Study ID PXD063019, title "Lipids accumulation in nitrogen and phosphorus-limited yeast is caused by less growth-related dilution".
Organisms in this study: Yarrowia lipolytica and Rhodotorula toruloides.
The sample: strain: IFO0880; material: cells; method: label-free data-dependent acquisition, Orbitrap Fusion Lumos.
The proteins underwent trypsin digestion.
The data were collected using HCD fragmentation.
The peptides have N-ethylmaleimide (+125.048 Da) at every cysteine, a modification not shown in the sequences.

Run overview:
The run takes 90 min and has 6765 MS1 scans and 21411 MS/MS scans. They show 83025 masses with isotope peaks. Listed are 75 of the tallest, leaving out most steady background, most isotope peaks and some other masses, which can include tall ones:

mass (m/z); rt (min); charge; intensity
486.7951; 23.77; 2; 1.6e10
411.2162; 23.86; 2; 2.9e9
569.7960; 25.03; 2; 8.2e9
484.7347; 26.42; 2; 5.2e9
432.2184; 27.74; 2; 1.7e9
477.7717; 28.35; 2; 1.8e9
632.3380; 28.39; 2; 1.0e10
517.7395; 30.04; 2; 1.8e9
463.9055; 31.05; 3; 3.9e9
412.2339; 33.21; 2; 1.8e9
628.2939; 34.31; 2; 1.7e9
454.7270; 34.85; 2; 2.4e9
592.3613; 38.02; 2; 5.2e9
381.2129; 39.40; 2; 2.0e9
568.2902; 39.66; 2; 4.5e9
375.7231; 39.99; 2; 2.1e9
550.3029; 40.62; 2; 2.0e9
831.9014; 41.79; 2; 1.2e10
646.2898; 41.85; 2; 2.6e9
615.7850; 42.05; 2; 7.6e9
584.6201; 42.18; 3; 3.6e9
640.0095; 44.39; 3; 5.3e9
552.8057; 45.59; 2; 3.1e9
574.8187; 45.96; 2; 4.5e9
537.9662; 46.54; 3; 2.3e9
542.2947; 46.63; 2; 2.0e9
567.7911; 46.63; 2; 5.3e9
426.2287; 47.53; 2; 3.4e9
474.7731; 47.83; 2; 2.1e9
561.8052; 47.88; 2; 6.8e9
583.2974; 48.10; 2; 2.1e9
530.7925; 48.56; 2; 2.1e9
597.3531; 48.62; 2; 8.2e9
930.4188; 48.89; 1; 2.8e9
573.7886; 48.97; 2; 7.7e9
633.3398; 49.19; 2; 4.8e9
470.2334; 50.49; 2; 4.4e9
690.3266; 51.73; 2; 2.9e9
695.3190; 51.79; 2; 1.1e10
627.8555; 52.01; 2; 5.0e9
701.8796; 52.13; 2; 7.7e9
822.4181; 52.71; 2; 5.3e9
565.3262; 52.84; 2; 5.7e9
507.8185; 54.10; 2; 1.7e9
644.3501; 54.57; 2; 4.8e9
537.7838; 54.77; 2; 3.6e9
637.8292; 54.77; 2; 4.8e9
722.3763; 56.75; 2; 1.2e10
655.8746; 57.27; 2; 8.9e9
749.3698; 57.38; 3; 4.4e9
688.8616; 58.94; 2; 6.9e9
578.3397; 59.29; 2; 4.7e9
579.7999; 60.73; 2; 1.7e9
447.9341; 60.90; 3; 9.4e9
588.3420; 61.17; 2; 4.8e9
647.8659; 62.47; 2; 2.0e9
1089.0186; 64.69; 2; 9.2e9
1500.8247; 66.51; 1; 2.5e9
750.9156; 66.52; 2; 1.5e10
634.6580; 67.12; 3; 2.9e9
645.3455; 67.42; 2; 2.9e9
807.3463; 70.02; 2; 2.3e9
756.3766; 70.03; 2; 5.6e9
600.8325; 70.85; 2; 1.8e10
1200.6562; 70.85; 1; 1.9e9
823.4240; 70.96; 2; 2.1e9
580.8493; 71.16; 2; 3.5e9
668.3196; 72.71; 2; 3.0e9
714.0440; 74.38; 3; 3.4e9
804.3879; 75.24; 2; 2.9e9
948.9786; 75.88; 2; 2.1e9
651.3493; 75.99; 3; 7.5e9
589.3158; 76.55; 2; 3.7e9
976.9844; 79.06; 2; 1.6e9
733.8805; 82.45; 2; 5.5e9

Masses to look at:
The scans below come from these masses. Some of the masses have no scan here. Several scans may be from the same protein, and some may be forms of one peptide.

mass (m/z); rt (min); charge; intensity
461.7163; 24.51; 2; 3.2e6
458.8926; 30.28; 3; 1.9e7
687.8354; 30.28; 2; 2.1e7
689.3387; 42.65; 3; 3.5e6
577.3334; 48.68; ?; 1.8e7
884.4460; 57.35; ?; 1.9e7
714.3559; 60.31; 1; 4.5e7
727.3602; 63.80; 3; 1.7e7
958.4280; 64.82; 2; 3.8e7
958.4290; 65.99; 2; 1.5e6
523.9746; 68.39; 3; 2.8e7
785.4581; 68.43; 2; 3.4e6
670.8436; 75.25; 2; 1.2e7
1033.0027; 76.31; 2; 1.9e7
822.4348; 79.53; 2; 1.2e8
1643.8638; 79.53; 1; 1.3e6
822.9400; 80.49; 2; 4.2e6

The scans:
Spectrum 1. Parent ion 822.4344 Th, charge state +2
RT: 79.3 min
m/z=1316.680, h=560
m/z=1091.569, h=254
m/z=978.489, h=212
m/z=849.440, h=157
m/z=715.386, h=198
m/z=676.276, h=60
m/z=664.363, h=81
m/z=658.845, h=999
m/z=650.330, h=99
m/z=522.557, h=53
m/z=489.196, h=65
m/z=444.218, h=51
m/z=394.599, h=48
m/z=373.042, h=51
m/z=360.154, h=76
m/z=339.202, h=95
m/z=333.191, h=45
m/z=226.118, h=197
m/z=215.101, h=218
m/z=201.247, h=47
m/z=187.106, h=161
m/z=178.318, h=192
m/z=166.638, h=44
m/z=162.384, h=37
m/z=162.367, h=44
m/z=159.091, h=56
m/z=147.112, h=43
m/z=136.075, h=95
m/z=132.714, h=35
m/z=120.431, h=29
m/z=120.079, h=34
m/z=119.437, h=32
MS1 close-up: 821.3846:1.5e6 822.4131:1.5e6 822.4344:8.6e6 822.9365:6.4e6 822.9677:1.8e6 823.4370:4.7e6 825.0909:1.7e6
Best hit: DVLPQLEGQFEQLK - secure, 99%
Annotation: 658.85 is y11++ | 1316.68 is y11+ | 1091.57 is y9+ | 215.10 is b2+ | 978.49 is y8+ | 715.39 is y12++ | 226.12 is int(PQ) | 187.11 is a2+ | 849.44 is y7+ | 650.33 is y11-NH3++ | 339.20 is int(LPQ) | 664.36 is y5+ | 147.11 is y1+ | 120.08 is immonium F

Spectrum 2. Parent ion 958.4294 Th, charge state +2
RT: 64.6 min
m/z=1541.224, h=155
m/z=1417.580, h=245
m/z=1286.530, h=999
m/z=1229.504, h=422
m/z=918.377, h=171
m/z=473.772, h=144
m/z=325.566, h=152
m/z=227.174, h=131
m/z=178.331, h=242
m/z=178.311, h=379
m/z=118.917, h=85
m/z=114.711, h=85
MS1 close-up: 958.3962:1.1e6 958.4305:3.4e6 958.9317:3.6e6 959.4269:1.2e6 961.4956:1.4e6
Best hit: ILSANMGPVDCGVDDER - probable, 90%
Annotation: 1286.53 is y11+ | 1229.50 is y10+ | 1417.58 is y12+ | 918.38 is y7+ | 227.17 is b2+

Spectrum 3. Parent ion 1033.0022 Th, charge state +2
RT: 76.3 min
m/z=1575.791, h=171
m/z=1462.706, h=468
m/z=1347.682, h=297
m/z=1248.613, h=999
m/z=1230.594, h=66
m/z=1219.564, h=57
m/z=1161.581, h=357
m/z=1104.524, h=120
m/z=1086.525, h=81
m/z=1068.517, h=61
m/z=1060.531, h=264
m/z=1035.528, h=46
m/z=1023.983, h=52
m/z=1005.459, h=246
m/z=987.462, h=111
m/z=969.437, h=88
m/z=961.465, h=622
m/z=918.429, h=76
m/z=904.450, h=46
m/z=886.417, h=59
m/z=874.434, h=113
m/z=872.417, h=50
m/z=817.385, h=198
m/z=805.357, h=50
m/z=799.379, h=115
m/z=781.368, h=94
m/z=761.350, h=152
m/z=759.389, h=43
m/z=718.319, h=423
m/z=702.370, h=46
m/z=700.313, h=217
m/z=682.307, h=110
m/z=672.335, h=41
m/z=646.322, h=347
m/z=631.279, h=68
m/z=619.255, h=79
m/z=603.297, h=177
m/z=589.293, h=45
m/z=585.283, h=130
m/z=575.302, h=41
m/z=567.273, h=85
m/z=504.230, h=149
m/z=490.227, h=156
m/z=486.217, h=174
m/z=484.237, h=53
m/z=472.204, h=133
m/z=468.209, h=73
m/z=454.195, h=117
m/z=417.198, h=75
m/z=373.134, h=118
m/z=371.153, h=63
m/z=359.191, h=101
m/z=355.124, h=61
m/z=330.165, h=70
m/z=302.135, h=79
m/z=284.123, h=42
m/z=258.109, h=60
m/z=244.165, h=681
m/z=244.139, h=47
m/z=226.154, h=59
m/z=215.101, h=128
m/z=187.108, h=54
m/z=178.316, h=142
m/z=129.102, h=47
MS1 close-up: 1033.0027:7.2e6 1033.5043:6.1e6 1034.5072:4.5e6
Best hit: VDSSTLDVSTVSLDGVMDPK - secure, 99%
Annotation: 1248.61 is y12+ | 244.17 is y2+ | 961.47 is y9+ | 1462.71 is y14+ | 718.32 is b7+ | 1161.58 is y11+ | 646.32 is y6+ | 1347.68 is y13+ | 1060.53 is y10+ | 1005.46 is b10+ | 700.31 is b7-H2O+ | 817.39 is b8+ | 603.30 is b6+ | 1575.79 is b16+ | 490.23 is y4+ | 761.35 is y7+ | 472.20 is b5-H2O+ | 585.28 is b6-H2O+ | 215.10 is b2+ | 1104.52 is b11+ | 799.38 is b8-H2O+ | 874.43 is y8+ | 987.46 is b10-H2O+ | 359.19 is y3+ | 1086.53 is b11-H2O+ | 302.14 is b3+ | 417.20 is int(STLD) | 330.17 is int(TLD) | 1230.59 is y12-H2O+ | 371.15 is b4-H2O+ | 226.15 is y2-H2O+ | 886.42 is b9-H2O+ | 187.11 is a2+ | 1023.98 is precursor-H2O++ | 129.10 is y1-H2O+ | 589.29 is y5+ | 284.12 is b3-H2O+ | 575.30 is a6+

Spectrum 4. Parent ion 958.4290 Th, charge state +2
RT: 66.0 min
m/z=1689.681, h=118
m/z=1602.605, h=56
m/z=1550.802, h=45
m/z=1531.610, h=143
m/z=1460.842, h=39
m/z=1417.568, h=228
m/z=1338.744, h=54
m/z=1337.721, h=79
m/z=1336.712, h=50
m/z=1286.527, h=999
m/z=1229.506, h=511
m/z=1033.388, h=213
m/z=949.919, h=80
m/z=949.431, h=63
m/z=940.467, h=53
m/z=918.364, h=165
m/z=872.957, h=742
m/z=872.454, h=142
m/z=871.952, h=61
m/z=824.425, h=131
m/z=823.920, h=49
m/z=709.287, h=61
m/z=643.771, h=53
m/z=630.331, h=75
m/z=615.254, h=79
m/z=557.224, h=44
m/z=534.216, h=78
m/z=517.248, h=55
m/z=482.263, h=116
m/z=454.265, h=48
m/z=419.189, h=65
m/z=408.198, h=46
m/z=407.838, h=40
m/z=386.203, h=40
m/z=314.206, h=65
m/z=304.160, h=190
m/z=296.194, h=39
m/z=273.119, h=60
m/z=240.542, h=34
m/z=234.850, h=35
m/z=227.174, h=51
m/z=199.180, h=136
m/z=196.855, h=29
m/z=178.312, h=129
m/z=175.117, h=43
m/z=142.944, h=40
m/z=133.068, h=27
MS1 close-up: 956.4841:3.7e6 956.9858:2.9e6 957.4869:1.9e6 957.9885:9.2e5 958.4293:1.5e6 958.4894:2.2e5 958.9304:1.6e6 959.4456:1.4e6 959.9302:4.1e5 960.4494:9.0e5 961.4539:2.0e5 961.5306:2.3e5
Same precursor as scan 2. The peaks in common include scan 2's b2+, y7+, y10+, y11+ and y12+.
Best hit: ILSANMGPVDCGVDDER - secure, 99%
Annotation: 1286.53 is y11+ | 1229.51 is y10+ | 1417.57 is y12+ | 1033.39 is y8+ | 304.16 is y2+ | 918.36 is y7+ | 1531.61 is y13+ | 199.18 is a2+ | 1689.68 is y15+ | 482.26 is b5-NH3+ | 949.92 is precursor-NH3++ | 615.25 is y10++ | 534.22 is y4+ | 630.33 is b6+ | 314.21 is b3+ | 419.19 is y3+ | 949.43 is precursor-H2O++ | 709.29 is y12++ | 273.12 is int(SAN) | 643.77 is y11++ | 227.17 is b2+ | 175.12 is y1+ | 386.20 is int(LSAN) | 296.19 is b3-H2O+

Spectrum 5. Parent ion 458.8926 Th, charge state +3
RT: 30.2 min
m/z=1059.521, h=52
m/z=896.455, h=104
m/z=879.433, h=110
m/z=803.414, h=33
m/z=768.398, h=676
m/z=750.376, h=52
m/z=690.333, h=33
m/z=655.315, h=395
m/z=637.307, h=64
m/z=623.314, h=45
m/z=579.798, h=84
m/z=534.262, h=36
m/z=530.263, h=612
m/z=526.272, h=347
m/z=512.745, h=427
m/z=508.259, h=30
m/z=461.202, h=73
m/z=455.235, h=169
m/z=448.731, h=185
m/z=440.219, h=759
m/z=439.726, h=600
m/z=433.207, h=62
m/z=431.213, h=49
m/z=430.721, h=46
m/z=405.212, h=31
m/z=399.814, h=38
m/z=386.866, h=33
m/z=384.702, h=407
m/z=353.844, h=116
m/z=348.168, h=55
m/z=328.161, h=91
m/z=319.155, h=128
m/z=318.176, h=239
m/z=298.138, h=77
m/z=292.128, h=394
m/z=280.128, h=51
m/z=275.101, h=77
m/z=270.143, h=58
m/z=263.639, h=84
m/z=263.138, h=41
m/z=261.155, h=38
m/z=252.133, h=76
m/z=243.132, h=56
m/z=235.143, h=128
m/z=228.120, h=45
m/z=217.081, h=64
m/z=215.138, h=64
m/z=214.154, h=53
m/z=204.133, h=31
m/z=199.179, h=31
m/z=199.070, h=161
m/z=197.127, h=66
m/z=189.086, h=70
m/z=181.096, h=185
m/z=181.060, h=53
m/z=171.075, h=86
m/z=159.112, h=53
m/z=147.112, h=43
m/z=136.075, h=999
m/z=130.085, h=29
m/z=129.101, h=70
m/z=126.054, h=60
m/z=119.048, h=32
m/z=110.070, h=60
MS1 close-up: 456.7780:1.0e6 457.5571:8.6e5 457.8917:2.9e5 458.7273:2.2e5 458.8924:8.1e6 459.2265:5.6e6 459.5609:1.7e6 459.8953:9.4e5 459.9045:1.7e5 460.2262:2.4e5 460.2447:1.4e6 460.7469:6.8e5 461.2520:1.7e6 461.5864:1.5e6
Best hit: ESVYQLEAHGGGK - secure, 99%
Annotation: 136.08 is immonium Y | 440.22 is y9-NH3++ | 768.40 is y8+ | 530.26 is y10++ | 439.73 is y9-H2O++ | 384.70 is y8++ | 655.32 is y7+ | 292.13 is int(YQ) | 526.27 is y6+ | 318.18 is y4+ | 448.73 is y9++ | 455.24 is y5+ | 199.07 is b2-H2O+ | 235.14 is int(VY-CO) | 319.16 is y7-H2O++ | 353.84 is y10+++ | 879.43 is y9-NH3+ | 896.46 is y9+ | 328.16 is y7++ | 579.80 is y11++ | 263.64 is y6++ | 298.14 is b3-H2O+ | 461.20 is b4-H2O+ | 129.10 is y1-H2O+ | 189.09 is a2+ | 217.08 is b2+ | 215.14 is int(LE-CO) | 637.31 is y7-H2O+ | 110.07 is immonium H | 243.13 is int(LE) | 1059.52 is y10+ | 623.31 is y12++ | 228.12 is y5++ | 147.11 is y1+ | 263.14 is int(VY) | 261.16 is y3+ | 386.87 is y11+++ | 204.13 is y2+ | 405.21 is int(YQL) | 130.09 is y1-NH3+

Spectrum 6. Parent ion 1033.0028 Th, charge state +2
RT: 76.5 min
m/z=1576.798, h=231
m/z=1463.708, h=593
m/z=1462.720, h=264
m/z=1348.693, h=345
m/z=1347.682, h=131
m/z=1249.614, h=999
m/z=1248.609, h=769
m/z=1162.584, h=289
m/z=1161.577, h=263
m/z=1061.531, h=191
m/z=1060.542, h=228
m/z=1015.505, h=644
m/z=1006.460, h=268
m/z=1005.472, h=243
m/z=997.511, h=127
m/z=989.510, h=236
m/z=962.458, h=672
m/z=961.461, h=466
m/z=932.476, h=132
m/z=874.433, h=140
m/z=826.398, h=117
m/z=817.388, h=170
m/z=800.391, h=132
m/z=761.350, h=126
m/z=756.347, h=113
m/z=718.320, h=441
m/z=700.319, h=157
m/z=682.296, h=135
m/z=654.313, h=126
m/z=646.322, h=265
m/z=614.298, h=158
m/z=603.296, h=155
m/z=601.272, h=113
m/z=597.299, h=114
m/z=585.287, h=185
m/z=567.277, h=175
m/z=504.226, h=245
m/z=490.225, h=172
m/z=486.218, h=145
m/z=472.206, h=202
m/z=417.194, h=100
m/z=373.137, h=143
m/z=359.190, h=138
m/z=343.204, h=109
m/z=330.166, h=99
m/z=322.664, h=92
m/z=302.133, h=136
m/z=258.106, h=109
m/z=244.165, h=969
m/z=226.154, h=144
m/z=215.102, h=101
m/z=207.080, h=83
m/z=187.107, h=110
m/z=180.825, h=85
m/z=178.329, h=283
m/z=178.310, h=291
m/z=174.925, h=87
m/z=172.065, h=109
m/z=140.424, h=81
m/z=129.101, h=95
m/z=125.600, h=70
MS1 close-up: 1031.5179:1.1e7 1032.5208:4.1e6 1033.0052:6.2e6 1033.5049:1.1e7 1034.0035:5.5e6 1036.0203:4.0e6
Same precursor as scan 3 and at about the same time. The peaks in common include scan 3's y7+, y8+, y9+, y10+, y11+, y12+, y13+ and y14+.
Best hit: VDSSTLDVSTVSLDGVMDPK - secure, 99%
Annotation: 1249.61 is y12+ isotope | 244.17 is y2+ | 1248.61 is y12+ | 961.46 is y9+ | 718.32 is b7+ | 1162.58 is y11+ isotope | 646.32 is y6+ | 1462.72 is y14+ | 1161.58 is y11+ | 1005.47 is b10+ | 1060.54 is y10+ | 472.21 is b5-H2O+ | 585.29 is b6-H2O+ | 490.23 is y4+ | 817.39 is b8+ | 700.32 is b7-H2O+ | 603.30 is b6+ | 226.15 is y2-H2O+ | 874.43 is y8+ | 359.19 is y3+ | 302.13 is b3+ | 1347.68 is y13+ | 761.35 is y7+ | 187.11 is a2+ | 215.10 is b2+ | 417.19 is int(STLD) | 330.17 is int(TLD) | 129.10 is y1-H2O+

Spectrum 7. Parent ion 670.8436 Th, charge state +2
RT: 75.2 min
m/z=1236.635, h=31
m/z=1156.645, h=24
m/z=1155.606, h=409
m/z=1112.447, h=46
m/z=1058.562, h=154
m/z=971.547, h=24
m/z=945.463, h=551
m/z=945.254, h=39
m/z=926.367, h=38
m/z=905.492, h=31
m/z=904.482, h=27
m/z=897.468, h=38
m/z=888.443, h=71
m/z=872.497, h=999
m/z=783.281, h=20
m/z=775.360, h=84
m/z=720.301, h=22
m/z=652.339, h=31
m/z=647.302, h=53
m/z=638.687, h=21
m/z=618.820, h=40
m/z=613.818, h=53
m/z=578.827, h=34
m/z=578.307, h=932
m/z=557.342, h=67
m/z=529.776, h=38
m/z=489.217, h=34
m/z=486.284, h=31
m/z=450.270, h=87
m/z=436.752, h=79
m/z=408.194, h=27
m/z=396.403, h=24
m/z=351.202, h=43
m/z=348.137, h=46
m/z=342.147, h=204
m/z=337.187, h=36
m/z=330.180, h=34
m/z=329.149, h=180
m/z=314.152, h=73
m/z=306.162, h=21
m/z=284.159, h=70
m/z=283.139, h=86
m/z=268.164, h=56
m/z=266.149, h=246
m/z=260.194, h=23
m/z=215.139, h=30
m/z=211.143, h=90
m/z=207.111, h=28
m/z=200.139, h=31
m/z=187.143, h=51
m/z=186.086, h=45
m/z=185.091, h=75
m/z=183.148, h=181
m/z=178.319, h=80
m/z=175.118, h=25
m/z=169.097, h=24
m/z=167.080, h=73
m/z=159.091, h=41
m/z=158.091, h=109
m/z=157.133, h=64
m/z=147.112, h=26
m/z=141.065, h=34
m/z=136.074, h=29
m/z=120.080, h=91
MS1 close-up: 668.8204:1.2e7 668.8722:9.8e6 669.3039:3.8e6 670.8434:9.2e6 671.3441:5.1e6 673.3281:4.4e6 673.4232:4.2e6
Best hit: NAPIGLQCIMR - secure, 99%
Annotation: 578.31 is y9++ | 945.46 is y7+ | 1155.61 is y9+ | 342.15 is int(CI) | 183.15 is int(PI-CO) | 1058.56 is y8+ | 158.09 is a2+ | 211.14 is int(PI) | 283.14 is b3+ | 775.36 is y5+ | 314.15 is int(CI-CO) | 888.44 is y6+ | 268.16 is int(PIG) | 613.82 is y10++ | 647.30 is y4+ | 186.09 is b2+ | 529.78 is y8++ | 175.12 is y1+ | 169.10 is int(AP) | 306.16 is y2+

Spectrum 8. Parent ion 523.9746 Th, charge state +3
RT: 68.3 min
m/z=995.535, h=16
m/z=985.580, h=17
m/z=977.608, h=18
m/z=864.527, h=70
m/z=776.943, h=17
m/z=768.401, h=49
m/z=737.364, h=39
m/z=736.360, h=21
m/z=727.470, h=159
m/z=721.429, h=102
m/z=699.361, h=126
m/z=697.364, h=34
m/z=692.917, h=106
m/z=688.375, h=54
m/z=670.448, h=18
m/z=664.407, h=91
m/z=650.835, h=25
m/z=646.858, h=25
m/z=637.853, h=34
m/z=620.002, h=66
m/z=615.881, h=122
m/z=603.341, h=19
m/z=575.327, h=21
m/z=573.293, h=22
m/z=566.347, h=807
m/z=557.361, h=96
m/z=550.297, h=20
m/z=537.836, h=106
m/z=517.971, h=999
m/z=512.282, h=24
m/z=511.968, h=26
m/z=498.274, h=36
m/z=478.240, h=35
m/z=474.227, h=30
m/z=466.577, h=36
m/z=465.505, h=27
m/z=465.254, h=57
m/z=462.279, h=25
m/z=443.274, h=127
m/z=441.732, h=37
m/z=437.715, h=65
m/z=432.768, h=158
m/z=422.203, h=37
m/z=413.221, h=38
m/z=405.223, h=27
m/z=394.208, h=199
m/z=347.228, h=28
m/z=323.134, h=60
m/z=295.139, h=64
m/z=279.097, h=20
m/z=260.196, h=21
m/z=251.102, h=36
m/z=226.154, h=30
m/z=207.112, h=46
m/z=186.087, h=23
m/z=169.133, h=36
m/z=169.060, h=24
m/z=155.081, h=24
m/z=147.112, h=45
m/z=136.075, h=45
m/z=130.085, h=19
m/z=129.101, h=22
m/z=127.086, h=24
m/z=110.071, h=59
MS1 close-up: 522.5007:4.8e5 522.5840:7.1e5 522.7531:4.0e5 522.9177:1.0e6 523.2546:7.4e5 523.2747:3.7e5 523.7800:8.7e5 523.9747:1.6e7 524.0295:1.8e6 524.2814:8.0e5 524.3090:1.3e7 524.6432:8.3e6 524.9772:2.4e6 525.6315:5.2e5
Best hit: QGGPVGPLHGLPISLK - secure, 99%
Annotation: 517.97 is precursor-H2O+++ | 566.35 is y11++ | 727.47 is y7+ | 432.77 is y8++ | 443.27 is y13+++ | 615.88 is y12++ | 537.84 is y10++ | 692.92 is y14++ | 721.43 is y15++ | 557.36 is y5+ | 664.41 is y13++ | 864.53 is y8+ | 323.13 is b4-NH3+ | 110.07 is immonium H | 688.38 is b8-H2O+ | 147.11 is y1+ | 413.22 is b9-H2O++ | 441.73 is b10-H2O++ | 422.20 is b5-NH3+ | 498.27 is b11-H2O++ | 478.24 is b6-H2O+ | 347.23 is y3+ | 405.22 is int(GPLH) | 462.28 is y14+++ | 646.86 is b14-H2O++ | 127.09 is int(GP-CO) | 169.06 is b2-NH3+ | 155.08 is int(GP) | 186.09 is b2+ | 129.10 is y1-H2O+ | 260.20 is y2+ | 603.34 is b13-H2O++ | 130.09 is y1-NH3+ | 670.45 is y6+ | 977.61 is y9+ | 995.54 is b11-H2O+

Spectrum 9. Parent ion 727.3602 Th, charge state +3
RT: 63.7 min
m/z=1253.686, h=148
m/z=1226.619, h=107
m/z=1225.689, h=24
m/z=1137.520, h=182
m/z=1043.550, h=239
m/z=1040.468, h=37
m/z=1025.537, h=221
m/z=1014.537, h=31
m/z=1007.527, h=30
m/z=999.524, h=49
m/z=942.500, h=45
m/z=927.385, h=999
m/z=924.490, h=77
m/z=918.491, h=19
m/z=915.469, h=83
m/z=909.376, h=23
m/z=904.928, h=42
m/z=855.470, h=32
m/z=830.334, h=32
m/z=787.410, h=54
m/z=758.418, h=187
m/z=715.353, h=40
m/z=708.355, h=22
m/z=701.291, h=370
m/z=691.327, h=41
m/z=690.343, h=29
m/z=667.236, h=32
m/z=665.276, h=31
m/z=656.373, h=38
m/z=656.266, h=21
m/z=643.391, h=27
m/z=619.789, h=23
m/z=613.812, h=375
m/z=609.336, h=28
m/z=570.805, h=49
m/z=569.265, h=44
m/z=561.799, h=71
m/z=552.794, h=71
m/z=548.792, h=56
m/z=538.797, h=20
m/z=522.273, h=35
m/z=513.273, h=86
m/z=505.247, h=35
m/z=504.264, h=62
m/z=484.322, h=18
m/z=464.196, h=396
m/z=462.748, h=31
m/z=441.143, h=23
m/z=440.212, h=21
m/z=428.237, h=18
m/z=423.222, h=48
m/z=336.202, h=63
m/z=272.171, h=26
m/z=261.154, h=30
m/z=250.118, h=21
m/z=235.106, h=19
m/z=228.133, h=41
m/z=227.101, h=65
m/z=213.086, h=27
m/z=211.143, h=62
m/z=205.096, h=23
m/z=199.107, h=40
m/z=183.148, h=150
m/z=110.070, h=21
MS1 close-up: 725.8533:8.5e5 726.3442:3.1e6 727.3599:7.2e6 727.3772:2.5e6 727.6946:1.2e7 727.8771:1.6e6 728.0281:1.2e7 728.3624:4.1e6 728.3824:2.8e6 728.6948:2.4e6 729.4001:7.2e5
Best hit: VVHPPIDPSTPIPEPCDGGK - secure, 99%
Annotation: 927.39 is y8+ | 464.20 is y8++ | 701.29 is y6+ | 1043.55 is b10+ | 1025.54 is b10-H2O+ | 758.42 is b7+ | 1137.52 is y10+ | 183.15 is int(PI-CO) | 1253.69 is b12+ | 513.27 is b10-H2O++ | 924.49 is b9-H2O+ | 561.80 is b11-H2O++ | 227.10 is int(PE) | 336.20 is b3+ | 211.14 is int(PI) | 570.81 is b11++ | 423.22 is int(PPID) | 942.50 is b9+ | 569.27 is y10++ | 199.11 is int(TP) | 1040.47 is y9+ | 522.27 is b10++ | 667.24 is int(PEPCD) | 830.33 is y7+ | 855.47 is b8+ | 462.75 is b9-H2O++ | 261.15 is y3+ | 213.09 is int(DP) | 643.39 is b6+ | 1225.69 is a12+ | 909.38 is y8-H2O+ | 619.79 is y11++ | 441.14 is int(PCD) | 110.07 is immonium H | 428.24 is b8++

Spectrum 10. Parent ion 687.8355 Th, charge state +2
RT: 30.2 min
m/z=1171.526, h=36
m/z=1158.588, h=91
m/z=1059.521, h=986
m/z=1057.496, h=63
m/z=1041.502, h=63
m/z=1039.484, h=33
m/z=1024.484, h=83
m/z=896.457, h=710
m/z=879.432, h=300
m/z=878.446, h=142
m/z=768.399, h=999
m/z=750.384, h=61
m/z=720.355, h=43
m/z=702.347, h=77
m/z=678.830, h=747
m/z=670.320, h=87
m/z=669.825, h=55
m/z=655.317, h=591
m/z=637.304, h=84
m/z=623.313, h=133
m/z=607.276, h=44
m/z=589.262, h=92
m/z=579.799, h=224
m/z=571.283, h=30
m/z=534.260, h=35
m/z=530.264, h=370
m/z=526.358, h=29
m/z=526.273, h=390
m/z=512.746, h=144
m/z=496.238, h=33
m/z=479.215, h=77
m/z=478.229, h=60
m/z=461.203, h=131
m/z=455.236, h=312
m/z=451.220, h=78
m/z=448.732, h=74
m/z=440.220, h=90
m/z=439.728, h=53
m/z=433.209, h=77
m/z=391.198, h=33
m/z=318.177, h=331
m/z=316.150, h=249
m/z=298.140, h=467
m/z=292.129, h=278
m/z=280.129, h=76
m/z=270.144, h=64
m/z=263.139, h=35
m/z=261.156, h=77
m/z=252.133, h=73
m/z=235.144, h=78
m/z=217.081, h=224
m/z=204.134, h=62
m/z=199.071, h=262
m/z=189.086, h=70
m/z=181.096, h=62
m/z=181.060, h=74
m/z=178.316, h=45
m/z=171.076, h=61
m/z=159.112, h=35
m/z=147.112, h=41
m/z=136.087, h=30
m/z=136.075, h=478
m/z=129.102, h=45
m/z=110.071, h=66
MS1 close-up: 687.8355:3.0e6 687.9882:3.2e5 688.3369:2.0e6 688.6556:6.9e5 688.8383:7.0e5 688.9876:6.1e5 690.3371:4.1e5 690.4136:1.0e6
The same neutral mass as scan 5, at another charge and at about the same time. Shared peaks include that scan's y7+, y8+, y9+, y9++, y10+, y10++, y11++ and y12++.
Best hit: ESVYQLEAHGGGK - secure, 99%
Annotation: 768.40 is y8+ | 1059.52 is y10+ | 678.83 is precursor-H2O++ | 896.46 is y9+ | 655.32 is y7+ | 136.08 is immonium Y | 298.14 is b3-H2O+ | 526.27 is y6+ | 530.26 is y10++ | 318.18 is y4+ | 455.24 is y5+ | 879.43 is y9-NH3+ | 292.13 is int(YQ) | 199.07 is b2-H2O+ | 316.15 is b3+ | 217.08 is b2+ | 579.80 is y11++ | 878.45 is y9-H2O+ | 623.31 is y12++ | 461.20 is b4-H2O+ | 589.26 is b5-H2O+ | 1158.59 is y11+ | 440.22 is y9-NH3++ | 637.30 is y7-H2O+ | 235.14 is int(VY-CO) | 451.22 is a4+ | 479.22 is b4+ | 261.16 is y3+ | 702.35 is b6-H2O+ | 448.73 is y9++ | 189.09 is a2+ | 110.07 is immonium H | 1041.50 is y10-H2O+ | 1057.50 is b9+ | 204.13 is y2+ | 750.38 is y8-H2O+ | 478.23 is int(SVYQ) | 439.73 is y9-H2O++ | 129.10 is y1-H2O+ | 607.28 is b5+ | 720.36 is b6+ | 147.11 is y1+ | 1171.53 is b11+ | 263.14 is int(VY) | 1039.48 is b9-H2O+ | 391.20 is int(VYQ) | 571.28 is y11-NH3++

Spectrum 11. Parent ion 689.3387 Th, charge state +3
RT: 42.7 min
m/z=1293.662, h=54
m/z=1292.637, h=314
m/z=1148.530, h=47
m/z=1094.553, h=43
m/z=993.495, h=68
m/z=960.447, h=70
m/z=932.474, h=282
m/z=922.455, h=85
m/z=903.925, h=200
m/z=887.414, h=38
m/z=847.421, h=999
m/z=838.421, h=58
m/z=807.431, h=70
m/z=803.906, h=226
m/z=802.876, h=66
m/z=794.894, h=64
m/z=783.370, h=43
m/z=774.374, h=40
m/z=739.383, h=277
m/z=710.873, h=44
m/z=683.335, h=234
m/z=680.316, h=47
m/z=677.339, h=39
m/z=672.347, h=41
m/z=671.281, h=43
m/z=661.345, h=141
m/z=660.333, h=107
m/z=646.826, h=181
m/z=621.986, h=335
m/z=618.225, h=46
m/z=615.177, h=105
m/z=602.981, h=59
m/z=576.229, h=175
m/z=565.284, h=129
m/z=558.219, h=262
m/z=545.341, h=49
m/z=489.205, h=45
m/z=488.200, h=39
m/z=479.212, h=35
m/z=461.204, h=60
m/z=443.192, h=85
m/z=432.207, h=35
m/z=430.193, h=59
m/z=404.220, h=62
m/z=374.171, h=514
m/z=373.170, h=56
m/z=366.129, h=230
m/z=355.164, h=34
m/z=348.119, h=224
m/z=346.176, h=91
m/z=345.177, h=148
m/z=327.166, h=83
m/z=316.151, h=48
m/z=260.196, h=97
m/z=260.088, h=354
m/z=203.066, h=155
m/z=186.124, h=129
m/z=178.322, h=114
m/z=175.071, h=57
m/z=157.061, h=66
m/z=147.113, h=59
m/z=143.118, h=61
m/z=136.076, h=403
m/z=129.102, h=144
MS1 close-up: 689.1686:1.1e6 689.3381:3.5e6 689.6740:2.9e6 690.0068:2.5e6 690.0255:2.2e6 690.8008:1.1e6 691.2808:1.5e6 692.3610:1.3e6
Best hit: SDGLSEGKPTTADFDRELK - secure, 99%
Annotation: 847.42 is y15++ | 260.09 is b3+ | 621.99 is y17+++ | 1292.64 is y11+ | 932.47 is y17++ | 739.38 is y13++ | 683.34 is precursor-H2O+++ | 803.91 is y14++ | 646.83 is y11++ | 203.07 is b2+ | 345.18 is a4+ | 129.10 is y1-H2O+ | 186.12 is int(GK) | 260.20 is y2+ | 922.46 is y7+ | 807.43 is y6+ | 960.45 is b18++ | 993.50 is y8+ | 794.89 is y14-H2O++ | 404.22 is y6++ | 602.98 is y16+++ | 147.11 is y1+ | 838.42 is y15-H2O++ | 175.07 is a2+ | 373.17 is b4+ | 545.34 is y4+ | 710.87 is y12++ | 1094.55 is y9+ | 355.16 is b4-H2O+

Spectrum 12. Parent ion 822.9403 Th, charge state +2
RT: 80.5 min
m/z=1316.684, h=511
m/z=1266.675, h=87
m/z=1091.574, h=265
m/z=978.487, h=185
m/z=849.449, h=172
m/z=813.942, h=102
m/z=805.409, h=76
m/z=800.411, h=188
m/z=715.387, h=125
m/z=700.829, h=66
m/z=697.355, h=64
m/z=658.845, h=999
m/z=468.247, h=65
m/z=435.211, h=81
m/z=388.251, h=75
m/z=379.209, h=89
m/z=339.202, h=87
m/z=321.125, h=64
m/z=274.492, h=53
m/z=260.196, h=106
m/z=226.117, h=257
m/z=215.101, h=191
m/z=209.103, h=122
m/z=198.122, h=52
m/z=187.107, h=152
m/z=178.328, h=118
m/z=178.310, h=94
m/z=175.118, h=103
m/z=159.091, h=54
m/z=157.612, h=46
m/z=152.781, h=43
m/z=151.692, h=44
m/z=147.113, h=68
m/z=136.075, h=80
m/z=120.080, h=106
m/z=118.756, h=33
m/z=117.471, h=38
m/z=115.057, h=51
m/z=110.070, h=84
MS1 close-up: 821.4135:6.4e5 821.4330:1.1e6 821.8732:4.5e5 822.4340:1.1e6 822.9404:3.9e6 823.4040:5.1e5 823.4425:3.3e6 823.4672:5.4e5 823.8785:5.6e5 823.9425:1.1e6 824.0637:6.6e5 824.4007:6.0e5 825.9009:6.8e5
Best hit: DVLPQLEGQFEQLK via the M+1 peak - secure, 99%
Annotation: 658.85 is y11++ | 1316.68 is y11+ | 1091.57 is y9+ | 226.12 is int(PQ) | 215.10 is b2+ | 978.49 is y8+ | 849.45 is y7+ | 187.11 is a2+ | 715.39 is y12++ | 260.20 is y2+ | 120.08 is immonium F | 339.20 is int(LPQ) | 388.25 is y3+ | 147.11 is y1+ | 468.25 is int(PQLE) | 198.12 is int(PQ-CO)

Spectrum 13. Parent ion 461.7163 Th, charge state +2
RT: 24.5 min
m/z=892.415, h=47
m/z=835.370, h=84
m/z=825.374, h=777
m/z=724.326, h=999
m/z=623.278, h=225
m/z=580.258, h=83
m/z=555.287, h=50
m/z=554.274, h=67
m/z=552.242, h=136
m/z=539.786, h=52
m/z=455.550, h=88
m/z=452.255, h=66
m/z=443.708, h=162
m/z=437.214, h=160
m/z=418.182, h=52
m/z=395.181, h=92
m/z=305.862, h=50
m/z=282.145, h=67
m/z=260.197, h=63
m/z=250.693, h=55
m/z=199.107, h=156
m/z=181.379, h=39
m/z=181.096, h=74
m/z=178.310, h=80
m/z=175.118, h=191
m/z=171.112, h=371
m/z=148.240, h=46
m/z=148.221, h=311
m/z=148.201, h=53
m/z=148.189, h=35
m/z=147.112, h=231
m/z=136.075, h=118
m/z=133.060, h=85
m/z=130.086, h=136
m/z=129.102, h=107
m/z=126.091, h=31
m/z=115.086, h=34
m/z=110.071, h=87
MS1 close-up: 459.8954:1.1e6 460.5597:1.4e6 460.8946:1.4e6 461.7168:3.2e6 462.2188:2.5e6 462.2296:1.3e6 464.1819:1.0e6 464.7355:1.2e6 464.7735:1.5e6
Best hit: PTTADFDR - secure, 99%
Annotation: 724.33 is y6+ | 825.37 is y7+ | 171.11 is a2+ | 623.28 is y5+ | 175.12 is y1+ | 437.21 is y3+ | 199.11 is b2+ | 552.24 is y4+ | 181.10 is b2-H2O+ | 282.15 is b3-H2O+

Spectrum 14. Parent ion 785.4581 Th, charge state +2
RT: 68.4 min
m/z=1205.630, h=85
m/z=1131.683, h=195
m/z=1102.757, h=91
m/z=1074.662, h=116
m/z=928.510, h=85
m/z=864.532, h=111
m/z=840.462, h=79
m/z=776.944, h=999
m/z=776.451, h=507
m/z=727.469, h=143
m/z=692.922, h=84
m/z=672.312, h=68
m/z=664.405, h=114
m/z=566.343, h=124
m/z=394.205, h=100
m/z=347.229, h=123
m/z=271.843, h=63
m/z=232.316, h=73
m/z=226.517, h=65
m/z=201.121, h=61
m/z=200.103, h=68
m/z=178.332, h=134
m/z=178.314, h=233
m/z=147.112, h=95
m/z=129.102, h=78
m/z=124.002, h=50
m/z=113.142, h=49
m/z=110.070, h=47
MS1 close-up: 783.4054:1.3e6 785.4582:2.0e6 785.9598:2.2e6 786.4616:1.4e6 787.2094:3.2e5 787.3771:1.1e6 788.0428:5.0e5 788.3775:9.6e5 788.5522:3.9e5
The same neutral mass as scan 8, in a different charge state and at about the same time. Shared peaks include that scan's y1+, y3+, y7+, y8+, y11++, y13++ and y14++.
Best hit: QGGPVGPLHGLPISLK - secure, 99%
Annotation: 776.94 is precursor-NH3++ | 776.45 is precursor-H2O++ | 1131.68 is y11+ | 727.47 is y7+ | 566.34 is y11++ | 347.23 is y3+ | 1074.66 is y10+ | 664.41 is y13++ | 864.53 is y8+ | 147.11 is y1+ | 692.92 is y14++ | 129.10 is y1-H2O+ | 201.12 is int(IS) | 110.07 is immonium H

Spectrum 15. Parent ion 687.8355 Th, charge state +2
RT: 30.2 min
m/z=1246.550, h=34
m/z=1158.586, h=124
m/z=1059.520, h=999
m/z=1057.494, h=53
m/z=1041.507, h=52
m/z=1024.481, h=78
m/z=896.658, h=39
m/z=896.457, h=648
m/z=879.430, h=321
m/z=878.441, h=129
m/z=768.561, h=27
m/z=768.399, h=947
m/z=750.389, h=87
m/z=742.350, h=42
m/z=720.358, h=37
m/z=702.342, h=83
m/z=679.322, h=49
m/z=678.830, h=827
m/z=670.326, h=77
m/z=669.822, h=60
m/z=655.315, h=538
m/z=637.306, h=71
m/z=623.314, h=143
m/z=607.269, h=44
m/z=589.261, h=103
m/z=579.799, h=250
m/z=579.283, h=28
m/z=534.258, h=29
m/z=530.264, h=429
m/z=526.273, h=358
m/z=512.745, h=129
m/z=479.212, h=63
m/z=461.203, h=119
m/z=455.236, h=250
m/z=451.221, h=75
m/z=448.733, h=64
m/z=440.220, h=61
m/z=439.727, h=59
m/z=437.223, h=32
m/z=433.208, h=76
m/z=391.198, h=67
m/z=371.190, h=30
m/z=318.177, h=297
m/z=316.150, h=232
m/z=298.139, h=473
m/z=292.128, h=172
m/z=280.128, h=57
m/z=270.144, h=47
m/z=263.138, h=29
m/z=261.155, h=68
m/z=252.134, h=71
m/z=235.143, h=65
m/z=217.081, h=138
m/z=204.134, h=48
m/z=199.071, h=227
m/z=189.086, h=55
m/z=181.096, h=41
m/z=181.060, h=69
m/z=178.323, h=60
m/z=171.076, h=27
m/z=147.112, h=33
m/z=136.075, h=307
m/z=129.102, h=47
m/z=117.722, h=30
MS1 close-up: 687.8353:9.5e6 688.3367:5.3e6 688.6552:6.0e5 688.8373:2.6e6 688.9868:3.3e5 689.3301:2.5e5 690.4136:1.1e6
The same precursor as scan 10 and at about the same time. Recurring here: scan 10's y8+, y9+, y9++, y10+, y10++, y11+, y11++ and y12++.
Best hit: ESVYQLEAHGGGK - secure, 99%
Annotation: 1059.52 is y10+ | 768.40 is y8+ | 678.83 is precursor-H2O++ | 896.46 is y9+ | 655.32 is y7+ | 298.14 is b3-H2O+ | 530.26 is y10++ | 526.27 is y6+ | 879.43 is y9-NH3+ | 136.08 is immonium Y | 318.18 is y4+ | 579.80 is y11++ | 455.24 is y5+ | 316.15 is b3+ | 199.07 is b2-H2O+ | 292.13 is int(YQ) | 623.31 is y12++ | 217.08 is b2+ | 878.44 is y9-H2O+ | 1158.59 is y11+ | 461.20 is b4-H2O+ | 589.26 is b5-H2O+ | 750.39 is y8-H2O+ | 702.34 is b6-H2O+ | 451.22 is a4+ | 637.31 is y7-H2O+ | 261.16 is y3+ | 391.20 is int(VYQ) | 235.14 is int(VY-CO) | 448.73 is y9++ | 479.21 is b4+ | 440.22 is y9-NH3++ | 439.73 is y9-H2O++ | 189.09 is a2+ | 1057.49 is b9+ | 1041.51 is y10-H2O+ | 679.32 is precursor-NH3++ | 204.13 is y2+ | 129.10 is y1-H2O+ | 607.27 is b5+ | 720.36 is b6+ | 147.11 is y1+ | 371.19 is int(QLE) | 263.14 is int(VY) | 534.26 is int(YQLE)

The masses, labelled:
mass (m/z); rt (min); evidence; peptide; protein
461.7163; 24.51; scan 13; PTTADFDR; Dihydroorotate dehydrogenase (quinone), mitochondrial (A0A0K3C4I5)
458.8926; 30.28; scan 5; ESVYQLEAHGGGK; amidase (A0A0K3CF19)
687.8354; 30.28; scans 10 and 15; ESVYQLEAHGGGK; amidase (A0A0K3CF19)
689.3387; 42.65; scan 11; SDGLSEGKPTTADFDRELK; Dihydroorotate dehydrogenase (quinone), mitochondrial (A0A0K3C4I5)
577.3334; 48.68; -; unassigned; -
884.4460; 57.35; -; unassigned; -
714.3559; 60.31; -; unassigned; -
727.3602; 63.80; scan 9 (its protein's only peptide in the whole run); VVHPPIDPSTPIPEPCDGGK; BY PROTMAP: gi|472584941|gb|EMS22516.1| sterol metabolism-related protein [Rhodosporidium toruloides NP11] gi|647400924|emb|CDR46779.1| RHTO0S13e01640g1_1 [Rhodosporidium toruloides] (A0A0K3CQG4) (rests on one peptide)
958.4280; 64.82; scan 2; ILSANMGPVDCGVDDER; Dihydroorotate dehydrogenase (quinone), mitochondrial (A0A0K3C4I5)
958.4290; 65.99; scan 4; ILSANMGPVDCGVDDER; Dihydroorotate dehydrogenase (quinone), mitochondrial (A0A0K3C4I5)
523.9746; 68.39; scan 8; QGGPVGPLHGLPISLK; amidase (A0A0K3CF19)
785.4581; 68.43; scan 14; QGGPVGPLHGLPISLK; amidase (A0A0K3CF19)
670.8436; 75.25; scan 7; NAPIGLQCIMR; amidase (A0A0K3CF19)
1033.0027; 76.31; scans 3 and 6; VDSSTLDVSTVSLDGVMDPK; amidase (A0A0K3CF19)
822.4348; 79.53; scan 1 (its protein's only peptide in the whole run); DVLPQLEGQFEQLK; RHTO0S02e07844g1_1 (A0A061AND7) (rests on one peptide)
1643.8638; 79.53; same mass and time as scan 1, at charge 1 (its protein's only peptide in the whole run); DVLPQLEGQFEQLK; RHTO0S02e07844g1_1 (A0A061AND7) (rests on one peptide)
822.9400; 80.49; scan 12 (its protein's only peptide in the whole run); DVLPQLEGQFEQLK via the M+1 peak; RHTO0S02e07844g1_1 (A0A061AND7) (rests on one peptide)

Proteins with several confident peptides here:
- Scans 2, 4, 11 and 13: 3 peptides of Dihydroorotate dehydrogenase (quinone), mitochondrial (FGENESH: predicted gene_1.395, A0A0K3C4I5). These scans cover residues 145-161 and 545-563 of its 709 residues.
- Scans 3, 5, 6, 7, 8, 10, 14 and 15: 4 peptides of amidase (FGENESH: predicted gene_3.88, A0A0K3CF19). These scans cover residues 34-53, 118-133, 307-319 and 520-530 of its 554 residues.